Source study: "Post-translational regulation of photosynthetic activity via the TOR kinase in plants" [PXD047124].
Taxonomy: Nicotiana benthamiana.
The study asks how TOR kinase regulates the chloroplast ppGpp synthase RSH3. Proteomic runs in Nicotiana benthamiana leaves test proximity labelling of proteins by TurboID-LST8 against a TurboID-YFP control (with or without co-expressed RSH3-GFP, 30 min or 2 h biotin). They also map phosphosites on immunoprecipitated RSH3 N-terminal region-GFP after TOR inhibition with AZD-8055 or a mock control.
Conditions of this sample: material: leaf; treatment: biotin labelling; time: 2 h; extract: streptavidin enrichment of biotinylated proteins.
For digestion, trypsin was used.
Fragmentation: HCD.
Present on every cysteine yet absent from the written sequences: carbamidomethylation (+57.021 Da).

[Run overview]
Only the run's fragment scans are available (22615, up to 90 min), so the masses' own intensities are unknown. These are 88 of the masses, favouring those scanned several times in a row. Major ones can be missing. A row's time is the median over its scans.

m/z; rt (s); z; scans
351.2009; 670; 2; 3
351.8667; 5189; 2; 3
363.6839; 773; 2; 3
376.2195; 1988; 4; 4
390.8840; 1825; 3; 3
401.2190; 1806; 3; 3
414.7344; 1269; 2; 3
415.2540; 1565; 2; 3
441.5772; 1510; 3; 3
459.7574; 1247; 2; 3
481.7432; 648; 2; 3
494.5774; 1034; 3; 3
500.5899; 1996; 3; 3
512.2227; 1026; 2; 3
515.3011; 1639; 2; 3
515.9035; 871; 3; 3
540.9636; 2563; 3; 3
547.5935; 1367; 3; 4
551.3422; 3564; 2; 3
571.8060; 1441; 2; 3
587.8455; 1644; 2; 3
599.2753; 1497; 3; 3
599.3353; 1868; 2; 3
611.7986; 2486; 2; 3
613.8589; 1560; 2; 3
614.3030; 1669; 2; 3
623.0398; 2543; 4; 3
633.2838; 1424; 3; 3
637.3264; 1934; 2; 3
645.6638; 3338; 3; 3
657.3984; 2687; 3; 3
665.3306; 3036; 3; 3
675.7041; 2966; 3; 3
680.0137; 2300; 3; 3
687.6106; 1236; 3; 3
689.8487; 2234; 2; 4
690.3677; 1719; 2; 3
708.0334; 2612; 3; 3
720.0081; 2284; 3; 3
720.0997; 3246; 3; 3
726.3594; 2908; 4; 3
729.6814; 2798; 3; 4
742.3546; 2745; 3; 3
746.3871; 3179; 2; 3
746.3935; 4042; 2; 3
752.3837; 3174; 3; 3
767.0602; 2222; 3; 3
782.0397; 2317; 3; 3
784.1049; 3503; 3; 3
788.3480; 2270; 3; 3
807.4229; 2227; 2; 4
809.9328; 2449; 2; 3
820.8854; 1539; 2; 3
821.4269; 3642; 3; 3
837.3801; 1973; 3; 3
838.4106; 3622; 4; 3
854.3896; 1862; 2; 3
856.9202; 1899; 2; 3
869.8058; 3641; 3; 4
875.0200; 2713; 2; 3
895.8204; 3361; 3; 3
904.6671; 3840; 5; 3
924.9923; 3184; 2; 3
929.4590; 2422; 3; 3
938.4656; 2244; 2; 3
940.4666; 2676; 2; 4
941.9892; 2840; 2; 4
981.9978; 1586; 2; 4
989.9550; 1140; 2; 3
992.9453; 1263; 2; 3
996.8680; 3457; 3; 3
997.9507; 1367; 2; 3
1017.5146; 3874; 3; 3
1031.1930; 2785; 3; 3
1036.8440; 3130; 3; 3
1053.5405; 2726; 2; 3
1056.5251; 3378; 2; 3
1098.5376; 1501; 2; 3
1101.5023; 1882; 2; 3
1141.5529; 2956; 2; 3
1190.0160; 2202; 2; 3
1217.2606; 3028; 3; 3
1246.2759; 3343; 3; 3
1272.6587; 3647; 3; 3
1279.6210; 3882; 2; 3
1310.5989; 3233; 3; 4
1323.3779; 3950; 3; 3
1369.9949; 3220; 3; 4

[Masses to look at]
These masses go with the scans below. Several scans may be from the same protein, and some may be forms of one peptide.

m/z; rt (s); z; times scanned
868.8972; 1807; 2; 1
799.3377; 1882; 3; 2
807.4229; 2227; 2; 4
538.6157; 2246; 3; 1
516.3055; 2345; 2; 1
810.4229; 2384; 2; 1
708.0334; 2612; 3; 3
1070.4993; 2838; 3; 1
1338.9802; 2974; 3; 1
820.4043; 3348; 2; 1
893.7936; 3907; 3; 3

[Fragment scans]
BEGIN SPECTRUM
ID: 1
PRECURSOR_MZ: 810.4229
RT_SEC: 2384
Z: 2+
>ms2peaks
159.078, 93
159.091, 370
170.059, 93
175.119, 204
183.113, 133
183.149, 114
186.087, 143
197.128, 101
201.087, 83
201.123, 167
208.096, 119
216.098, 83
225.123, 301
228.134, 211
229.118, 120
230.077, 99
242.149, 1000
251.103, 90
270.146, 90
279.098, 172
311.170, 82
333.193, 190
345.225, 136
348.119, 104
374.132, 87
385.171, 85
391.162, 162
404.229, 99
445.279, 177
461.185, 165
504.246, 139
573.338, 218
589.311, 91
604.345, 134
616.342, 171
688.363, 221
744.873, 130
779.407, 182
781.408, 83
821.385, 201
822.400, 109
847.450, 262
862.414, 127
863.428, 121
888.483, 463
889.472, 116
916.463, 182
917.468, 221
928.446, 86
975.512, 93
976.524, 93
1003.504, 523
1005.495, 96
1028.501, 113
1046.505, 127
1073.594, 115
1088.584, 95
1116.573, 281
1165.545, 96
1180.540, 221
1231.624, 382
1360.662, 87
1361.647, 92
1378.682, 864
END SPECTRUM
Ions assigned: 445.279: y4+ | 573.338: y5+ | 688.363: y6+ | 888.483: y8+ | 1003.504: y9+ | 1116.573: y10+ | 1231.624: y11+ | 1378.682: y12+ | 242.149: b2+ | 504.246: b4+ | 201.123: y2-NH3+ | 1360.662: y12-H2O+ | 1361.647: y12-NH3+ | 744.873: y13-H2O++ | 225.123: b2-NH3+ | 228.134: NL internal | 229.118: DL internal | 391.162: QFD internal
Call: LQFDLDSLDQNLAK
Confidence: probable
Close rivals: none
From: Chlorophyll a-b binding protein, chloroplastic (LOC104249763, A0A1U7Z0W2, Nicotiana sylvestris)

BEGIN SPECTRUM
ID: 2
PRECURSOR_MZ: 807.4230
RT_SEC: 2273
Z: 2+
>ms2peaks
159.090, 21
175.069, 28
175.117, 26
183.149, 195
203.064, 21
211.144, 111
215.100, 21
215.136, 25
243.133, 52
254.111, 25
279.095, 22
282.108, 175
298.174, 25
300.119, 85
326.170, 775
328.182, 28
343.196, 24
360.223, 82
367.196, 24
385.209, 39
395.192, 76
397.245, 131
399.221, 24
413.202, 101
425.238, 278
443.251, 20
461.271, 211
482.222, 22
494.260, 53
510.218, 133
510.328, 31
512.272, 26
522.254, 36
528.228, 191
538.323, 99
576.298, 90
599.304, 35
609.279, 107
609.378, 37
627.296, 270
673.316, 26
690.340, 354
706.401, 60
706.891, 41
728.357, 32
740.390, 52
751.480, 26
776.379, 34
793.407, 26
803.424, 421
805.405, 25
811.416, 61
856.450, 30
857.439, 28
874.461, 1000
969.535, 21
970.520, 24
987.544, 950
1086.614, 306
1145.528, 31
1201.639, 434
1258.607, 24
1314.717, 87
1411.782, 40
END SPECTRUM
Ions assigned: 360.223: y4+ | 461.271: y5+ | 576.298: y6+ | 690.340: y7+ | 803.424: y8+ | 874.461: y9+ | 987.544: y10+ | 1086.614: y11+ | 1201.639: y12+ | 1314.717: y13+ | 1411.782: y14+ | 203.064: b2+ | 300.119: b3+ | 413.202: b4+ | 528.228: b5+ | 627.296: b6+ | 811.416: b8+ | 343.196: y4-NH3+ | 673.316: y7-NH3+ | 856.450: y9-H2O+ | 857.439: y9-NH3+ | 969.535: y10-H2O+ | 970.520: y10-NH3+ | 282.108: b3-H2O+ | 395.192: b4-H2O+ | 510.218: b5-H2O+ | 793.407: b8-H2O+ | 175.069: a2+ | 385.209: a4+ | 599.304: a6+ | 183.149: PL-CO internal | 211.144: PL internal | 215.100: DV internal | 298.174: SPL internal | 326.170: PLD internal | 399.221: DVIA internal | 425.238: PLDV internal | 538.323: PLDVI internal
Call: DSPLDVIAINDTGGVK
Confidence: confident
Close rivals: none
From: Glyceraldehyde-3-phosphate dehydrogenase A, chloroplastic (GAPA, P09043, Nicotiana tabacum)

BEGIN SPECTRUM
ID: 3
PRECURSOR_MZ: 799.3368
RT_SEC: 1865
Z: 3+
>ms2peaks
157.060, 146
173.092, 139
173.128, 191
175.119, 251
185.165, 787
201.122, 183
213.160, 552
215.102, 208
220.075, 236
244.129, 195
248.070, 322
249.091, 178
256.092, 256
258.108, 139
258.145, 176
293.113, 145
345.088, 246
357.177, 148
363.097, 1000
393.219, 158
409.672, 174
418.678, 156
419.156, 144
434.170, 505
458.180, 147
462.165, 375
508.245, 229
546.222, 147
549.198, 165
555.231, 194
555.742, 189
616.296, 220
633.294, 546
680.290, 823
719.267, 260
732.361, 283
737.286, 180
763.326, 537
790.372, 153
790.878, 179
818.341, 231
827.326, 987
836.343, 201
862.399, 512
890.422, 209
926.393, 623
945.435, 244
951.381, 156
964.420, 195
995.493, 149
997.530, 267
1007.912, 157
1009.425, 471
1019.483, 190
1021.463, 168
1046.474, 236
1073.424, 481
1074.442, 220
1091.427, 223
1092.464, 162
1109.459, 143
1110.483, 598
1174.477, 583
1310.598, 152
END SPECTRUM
Ions assigned: 393.219: y3+ | 508.245: y4+ | 680.290: y6+ | 1073.424: y9+ | 1174.477: y10+ | 248.070: b2+ | 363.097: b3+ | 462.165: b4+ | 549.198: b5+ | 737.286: b7+ | 836.343: b8+ | 951.381: b9+ | 1109.459: b11+ | 616.296: y6-CH4SO+ | 1110.483: y10-CH4SO+ | 1310.598: y12-CH4SO+ | 345.088: b3-H2O+ | 719.267: b7-H2O+ | 818.341: b8-H2O+ | 1091.427: b11-H2O+ | 220.075: a2+ | 434.170: a4+
Call: CSDVSSTVDASLTMVM(+31.99)GDDM(+15.99)VK
Confidence: possible
Close rivals: CSDVSSTVDASLTM(+15.99)VMGDDM(+31.99)VK (unlikely); CSDVSSTVDASLTM(+15.99)VM(+31.99)GDDMVK (unlikely)
Positional isomers that this scan does not fully resolve.
From: Glyceraldehyde-3-phosphate dehydrogenase A, chloroplastic (GAPA, P09043, Nicotiana tabacum)

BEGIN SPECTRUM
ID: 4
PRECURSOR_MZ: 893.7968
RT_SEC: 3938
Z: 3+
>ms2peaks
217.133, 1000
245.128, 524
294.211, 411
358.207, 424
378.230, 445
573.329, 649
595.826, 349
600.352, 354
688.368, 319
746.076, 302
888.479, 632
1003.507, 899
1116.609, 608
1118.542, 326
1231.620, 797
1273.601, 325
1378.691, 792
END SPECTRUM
Compared with scan 1, this peptide measures about 1059.54 Da heavier. Recurring here: scan 1's y5+, y6+, y8+, y9+, y11+ and y12+.
Ions assigned: 573.329: y5+ | 688.368: y6+ | 888.479: y8+ | 1003.507: y9+ | 1116.609: y10+ | 1231.620: y11+ | 1378.691: y12+ | 245.128: b2+ | 600.352: b6+ | 217.133: a2+
Call: PFGLGKPAEYLQFDLDSLDQNLAK
Confidence: probable
Close rivals: none
From: Chlorophyll a-b binding protein, chloroplastic (LOC104249763, A0A1U7Z0W2, Nicotiana sylvestris)

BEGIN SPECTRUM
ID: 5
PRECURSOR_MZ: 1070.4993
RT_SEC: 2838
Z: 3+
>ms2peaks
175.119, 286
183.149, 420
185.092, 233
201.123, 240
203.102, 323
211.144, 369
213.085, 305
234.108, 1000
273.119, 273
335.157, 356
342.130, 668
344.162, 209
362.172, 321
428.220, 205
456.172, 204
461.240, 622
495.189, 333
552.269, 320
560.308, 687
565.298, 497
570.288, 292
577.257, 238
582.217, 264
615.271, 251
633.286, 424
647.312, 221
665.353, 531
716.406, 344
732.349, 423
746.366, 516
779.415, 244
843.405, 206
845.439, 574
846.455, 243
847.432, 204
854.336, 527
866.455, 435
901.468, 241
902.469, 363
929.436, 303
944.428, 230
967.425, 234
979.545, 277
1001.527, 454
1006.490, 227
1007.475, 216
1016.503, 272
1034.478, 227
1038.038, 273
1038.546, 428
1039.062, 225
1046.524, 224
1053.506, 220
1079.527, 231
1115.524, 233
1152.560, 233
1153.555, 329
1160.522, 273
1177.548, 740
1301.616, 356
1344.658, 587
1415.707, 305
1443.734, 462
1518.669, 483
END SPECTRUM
Ions assigned: 234.108: y2+ | 335.157: y3+ | 495.189: y4+ | 582.217: y5+ | 854.336: y8+ | 967.425: y9+ | 1177.548: y11+ | 1518.669: y14+ | 647.312: b6+ | 746.366: b7+ | 845.439: b8+ | 902.469: b9+ | 1001.527: b10+ | 1301.616: b13+ | 1160.522: y11-NH3+ | 273.119: SNA internal | 342.130: PDE internal | 344.162: PTY-H2O internal | 362.172: PTY internal | 456.172: NPDE internal | 461.240: PTYV internal | 552.269: PDEPI internal | 560.308: PTYVV internal | 665.353: PDEPII internal
Call: GDIPTYVVGVNADLYNPDEPIISNASCTTN
Confidence: probable
Close rivals: none
From: Glyceraldehyde-3-phosphate dehydrogenase A, chloroplastic (GAPA, P09043, Nicotiana tabacum)

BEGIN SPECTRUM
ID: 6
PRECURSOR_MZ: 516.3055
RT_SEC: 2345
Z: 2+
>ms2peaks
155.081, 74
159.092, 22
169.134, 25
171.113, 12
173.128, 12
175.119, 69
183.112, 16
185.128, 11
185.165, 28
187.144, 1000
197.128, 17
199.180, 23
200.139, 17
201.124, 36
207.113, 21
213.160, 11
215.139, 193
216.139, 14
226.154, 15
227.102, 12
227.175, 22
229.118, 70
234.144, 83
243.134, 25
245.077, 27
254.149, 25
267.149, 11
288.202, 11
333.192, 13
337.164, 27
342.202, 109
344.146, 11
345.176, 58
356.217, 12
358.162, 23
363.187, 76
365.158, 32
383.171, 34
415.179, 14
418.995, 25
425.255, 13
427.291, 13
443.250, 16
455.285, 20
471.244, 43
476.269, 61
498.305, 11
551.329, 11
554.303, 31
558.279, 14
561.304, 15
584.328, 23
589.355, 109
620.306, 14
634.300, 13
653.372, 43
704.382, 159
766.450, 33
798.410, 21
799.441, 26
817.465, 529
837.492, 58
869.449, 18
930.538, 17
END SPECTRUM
Ions assigned: 234.144: y2+ | 363.187: y3+ | 476.269: y4+ | 589.355: y5+ | 704.382: y6+ | 817.465: y7+ | 215.139: b2+ | 443.250: b4+ | 345.176: y3-H2O+ | 197.128: b2-H2O+ | 187.144: a2+ | 199.180: IL-CO internal | 201.124: LD-CO internal | 227.175: IL internal | 229.118: LD internal | 243.134: LE internal | 342.202: ILD internal | 356.217: LLE internal | 455.285: ILDL internal | 471.244: DLLE internal
Call: TILDLLESK
Confidence: probable
Close rivals: none
From: Aspartic proteinase A1-like (LOC104216042, A0A1U7VHB7, Nicotiana sylvestris)
Probably mixed in: GPVIDEVALVEHLR (3+, m/z 516.29): 155.081: b2+ | 175.119: y1+ | 254.149: b3+ | 288.202: y2+ | 554.303: y4+ | 653.372: y5+ | 837.492: y7+

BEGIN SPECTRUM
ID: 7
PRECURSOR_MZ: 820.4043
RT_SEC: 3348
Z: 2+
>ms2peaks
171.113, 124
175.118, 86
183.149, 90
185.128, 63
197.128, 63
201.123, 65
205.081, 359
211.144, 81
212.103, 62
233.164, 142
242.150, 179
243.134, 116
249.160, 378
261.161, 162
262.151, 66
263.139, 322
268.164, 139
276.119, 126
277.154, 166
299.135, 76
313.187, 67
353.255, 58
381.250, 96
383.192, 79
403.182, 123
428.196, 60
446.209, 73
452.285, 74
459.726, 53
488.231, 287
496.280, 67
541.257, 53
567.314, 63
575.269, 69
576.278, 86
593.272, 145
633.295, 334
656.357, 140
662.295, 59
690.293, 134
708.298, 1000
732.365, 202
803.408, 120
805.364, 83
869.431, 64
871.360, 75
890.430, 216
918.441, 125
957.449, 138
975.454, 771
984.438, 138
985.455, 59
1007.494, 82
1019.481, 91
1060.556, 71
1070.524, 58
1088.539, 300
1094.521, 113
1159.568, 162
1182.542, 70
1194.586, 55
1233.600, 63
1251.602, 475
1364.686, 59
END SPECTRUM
Ions assigned: 205.081: y2+ | 276.119: y3+ | 656.357: y7+ | 918.441: y9+ | 277.154: b2+ | 869.431: b8+ | 984.438: b9+ | 1194.586: b11+ | 1251.602: b12+ | 1364.686: b13+ | 1233.600: b12-H2O+ | 249.160: a2+ | 212.103: PGG internal | 242.150: GLA internal | 268.164: PLG internal | 299.135: PGGS internal | 313.187: GLAA internal | 381.250: PLGL internal | 383.192: DPLG internal | 452.285: PLGLA internal | 593.272: PGGSFF internal
Call: LYPGGSFFDPLGLAAD
Confidence: confident
Close rivals: none
From: Chlorophyll a-b binding protein, chloroplastic (LOC104249763, A0A1U7Z0W2, Nicotiana sylvestris)

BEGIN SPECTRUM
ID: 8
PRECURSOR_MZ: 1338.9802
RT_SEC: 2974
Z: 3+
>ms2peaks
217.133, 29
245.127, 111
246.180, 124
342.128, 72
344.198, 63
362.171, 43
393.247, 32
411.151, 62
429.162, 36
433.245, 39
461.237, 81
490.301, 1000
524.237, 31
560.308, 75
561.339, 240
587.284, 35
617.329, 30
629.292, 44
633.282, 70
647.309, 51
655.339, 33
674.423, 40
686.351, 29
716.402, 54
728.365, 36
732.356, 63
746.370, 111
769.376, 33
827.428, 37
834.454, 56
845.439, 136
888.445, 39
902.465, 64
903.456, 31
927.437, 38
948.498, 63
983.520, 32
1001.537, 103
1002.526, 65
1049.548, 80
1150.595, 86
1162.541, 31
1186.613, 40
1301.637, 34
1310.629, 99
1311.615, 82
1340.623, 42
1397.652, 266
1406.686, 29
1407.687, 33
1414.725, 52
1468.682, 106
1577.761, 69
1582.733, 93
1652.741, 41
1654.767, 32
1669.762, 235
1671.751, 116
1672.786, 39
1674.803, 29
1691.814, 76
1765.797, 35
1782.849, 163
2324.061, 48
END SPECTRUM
Ions assigned: 246.180: y2+ | 393.247: y3+ | 490.301: y4+ | 561.339: y5+ | 674.423: y6+ | 834.454: y7+ | 948.498: y8+ | 1049.548: y9+ | 1150.595: y10+ | 1310.629: y11+ | 1397.652: y12+ | 1468.682: y13+ | 1582.733: y14+ | 1669.762: y15+ | 1782.849: y16+ | 2324.061: y21+ | 1162.541: y21++ | 647.309: b6+ | 746.370: b7+ | 845.439: b8+ | 902.465: b9+ | 1001.537: b10+ | 1186.613: b12+ | 1301.637: b13+ | 1414.725: b14+ | 1577.761: b15+ | 1691.814: b16+ | 1652.741: y15-NH3+ | 1765.797: y16-NH3+ | 629.292: b6-H2O+ | 728.365: b7-H2O+ | 827.428: b8-H2O+ | 983.520: b10-H2O+ | 1674.803: b16-NH3+ | 217.133: PF-CO internal | 245.127: PF internal | 342.128: PDE internal | 344.198: PFV internal | 362.171: PTY internal | 429.162: PDES internal | 461.237: PTYV internal | 560.308: PTYVV internal | 617.329: PTYVVG internal
Call: GDIPTYVVGVNADLYNPDESIISNASCTTNCLAPFVK
Confidence: confident
Close rivals: none
From: a variant or close relative of Glyceraldehyde-3-phosphate dehydrogenase A, chloroplastic (GAPA, P09043, Nicotiana tabacum)

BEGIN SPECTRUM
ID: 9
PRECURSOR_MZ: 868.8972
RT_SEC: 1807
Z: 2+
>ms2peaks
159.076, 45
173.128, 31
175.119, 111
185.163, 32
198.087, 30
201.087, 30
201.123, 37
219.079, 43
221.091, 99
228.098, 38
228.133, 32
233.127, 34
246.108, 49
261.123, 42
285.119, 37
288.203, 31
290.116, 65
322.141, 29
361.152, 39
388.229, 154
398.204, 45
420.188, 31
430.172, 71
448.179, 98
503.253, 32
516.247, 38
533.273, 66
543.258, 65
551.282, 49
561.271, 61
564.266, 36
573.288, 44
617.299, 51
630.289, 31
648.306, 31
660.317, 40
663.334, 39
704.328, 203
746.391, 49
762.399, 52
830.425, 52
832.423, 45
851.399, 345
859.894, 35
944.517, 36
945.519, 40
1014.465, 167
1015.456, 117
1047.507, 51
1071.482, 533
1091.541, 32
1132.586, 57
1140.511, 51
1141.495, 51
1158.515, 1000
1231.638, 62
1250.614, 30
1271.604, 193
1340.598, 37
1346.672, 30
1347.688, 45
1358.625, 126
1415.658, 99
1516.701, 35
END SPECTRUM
Ions assigned: -
Call: no reliable match

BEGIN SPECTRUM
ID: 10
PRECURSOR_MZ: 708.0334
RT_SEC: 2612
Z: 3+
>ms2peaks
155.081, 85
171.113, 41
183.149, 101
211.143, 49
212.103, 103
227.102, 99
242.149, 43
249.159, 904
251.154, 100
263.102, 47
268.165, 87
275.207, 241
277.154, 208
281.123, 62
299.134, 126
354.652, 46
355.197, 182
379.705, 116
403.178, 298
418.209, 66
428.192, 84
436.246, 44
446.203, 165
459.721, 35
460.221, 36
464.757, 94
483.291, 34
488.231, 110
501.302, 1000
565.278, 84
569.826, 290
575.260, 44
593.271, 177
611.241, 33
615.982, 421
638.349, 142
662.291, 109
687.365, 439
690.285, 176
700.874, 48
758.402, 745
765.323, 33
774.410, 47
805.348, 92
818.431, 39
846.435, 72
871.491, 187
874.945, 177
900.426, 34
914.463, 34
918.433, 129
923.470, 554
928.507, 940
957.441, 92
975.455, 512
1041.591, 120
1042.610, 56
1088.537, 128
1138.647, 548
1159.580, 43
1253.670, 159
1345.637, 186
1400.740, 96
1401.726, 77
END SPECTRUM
Relative to scan 7, this peptide measures about 482.28 Da heavier. The peaks in common include that scan's b2+. Shifted by that mass: that scan's y2+ to 687.365 (y6+ here), y3+ to 758.402 (y7+ here), y7+ to 1138.647 (y11+ here), y9+ to 1400.740 (y13+ here).
Ions assigned: 275.207: y2+ | 501.302: y4+ | 251.154: y4++ | 687.365: y6+ | 758.402: y7+ | 379.705: y7++ | 871.491: y8+ | 436.246: y8++ | 928.507: y9+ | 464.757: y9++ | 1041.591: y10+ | 1138.647: y11+ | 569.826: y11++ | 1253.670: y12+ | 1400.740: y13+ | 700.874: y13++ | 774.410: y14++ | 846.435: y16++ | 874.945: y17++ | 923.470: y18++ | 615.982: y18+++ | 277.154: b2+ | 483.291: y4-H2O+ | 242.149: y4-H2O++ | 914.463: y18-H2O++ | 249.159: a2+ | 155.081: PG internal | 171.113: LG internal | 183.149: PL-CO internal | 211.143: PL internal | 212.103: PGG internal | 227.102: PE internal | 263.102: FD internal | 268.165: PLG internal | 299.134: PGGS internal | 355.197: PEK internal | 446.203: PGGSF internal | 593.271: PGGSFF internal
Call: LYPGGSFFDPLGLAADPEKK
Confidence: confident
Close rivals: none
From: Chlorophyll a-b binding protein, chloroplastic (LOC104249763, A0A1U7Z0W2, Nicotiana sylvestris)

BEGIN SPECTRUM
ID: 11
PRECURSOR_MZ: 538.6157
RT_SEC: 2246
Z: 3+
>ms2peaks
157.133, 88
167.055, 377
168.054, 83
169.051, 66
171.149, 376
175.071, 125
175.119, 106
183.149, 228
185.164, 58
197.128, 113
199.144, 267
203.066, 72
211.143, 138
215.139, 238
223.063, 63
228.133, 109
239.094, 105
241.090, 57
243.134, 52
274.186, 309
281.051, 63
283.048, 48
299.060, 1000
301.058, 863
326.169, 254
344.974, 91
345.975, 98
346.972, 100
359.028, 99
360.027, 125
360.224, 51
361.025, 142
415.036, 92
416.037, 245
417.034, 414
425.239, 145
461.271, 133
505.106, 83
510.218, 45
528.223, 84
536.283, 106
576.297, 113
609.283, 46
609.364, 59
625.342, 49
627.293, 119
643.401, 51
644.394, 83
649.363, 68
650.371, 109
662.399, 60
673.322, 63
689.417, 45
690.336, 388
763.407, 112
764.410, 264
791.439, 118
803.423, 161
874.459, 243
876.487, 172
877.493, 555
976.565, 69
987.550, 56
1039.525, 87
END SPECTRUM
Same neutral mass as scan 2, at another charge and at about the same time. Recurring here: scan 2's b6+, y4+, y5+, y6+, y7+, y8+, y9+ and y10+.
Ions assigned: 360.224: y4+ | 461.271: y5+ | 576.297: y6+ | 690.336: y7+ | 803.423: y8+ | 874.459: y9+ | 987.550: y10+ | 203.066: b2+ | 528.223: b5+ | 627.293: b6+ | 673.322: y7-NH3+ | 649.363: y13-NH3++ | 510.218: b5-H2O+ | 609.283: b6-H2O+ | 175.071: a2+
Call: DSPLDVIAINDTGGVK
Confidence: confident
Close rivals: none
From: Glyceraldehyde-3-phosphate dehydrogenase A, chloroplastic (GAPA, P09043, Nicotiana tabacum)

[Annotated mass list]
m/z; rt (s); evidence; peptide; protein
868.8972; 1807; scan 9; unassigned; -
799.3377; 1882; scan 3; CSDVSSTVDASLTMVM(+31.99)GDDM(+15.99)VK (site uncertain); GAPA
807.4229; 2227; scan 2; DSPLDVIAINDTGGVK; GAPA
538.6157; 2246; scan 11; DSPLDVIAINDTGGVK; GAPA
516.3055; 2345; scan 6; TILDLLESK; Aspartic proteinase A1-like (A0A1U7VHB7)
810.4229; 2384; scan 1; LQFDLDSLDQNLAK; Chlorophyll a-b binding protein, chloroplastic (A0A1U7Z0W2)
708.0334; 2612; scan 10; LYPGGSFFDPLGLAADPEKK; Chlorophyll a-b binding protein, chloroplastic (A0A1U7Z0W2)
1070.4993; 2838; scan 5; GDIPTYVVGVNADLYNPDEPIISNASCTTN; GAPA
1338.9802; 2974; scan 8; GDIPTYVVGVNADLYNPDESIISNASCTTNCLAPFVK; a variant or close relative of GAPA
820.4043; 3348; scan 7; LYPGGSFFDPLGLAAD; Chlorophyll a-b binding protein, chloroplastic (A0A1U7Z0W2)
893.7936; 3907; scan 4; PFGLGKPAEYLQFDLDSLDQNLAK; Chlorophyll a-b binding protein, chloroplastic (A0A1U7Z0W2)

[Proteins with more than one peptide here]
- Scans 1, 4, 7 and 10: 4 peptides of Chlorophyll a-b binding protein, chloroplastic (LOC104249763, A0A1U7Z0W2, Nicotiana sylvestris). These scans cover residues 73-96 and 209-228 of its 284 residues.
- Scans 2, 3, 5, 8 and 11: 4 peptides of Glyceraldehyde-3-phosphate dehydrogenase A, chloroplastic (GAPA, P09043, Nicotiana tabacum) or of its close relatives.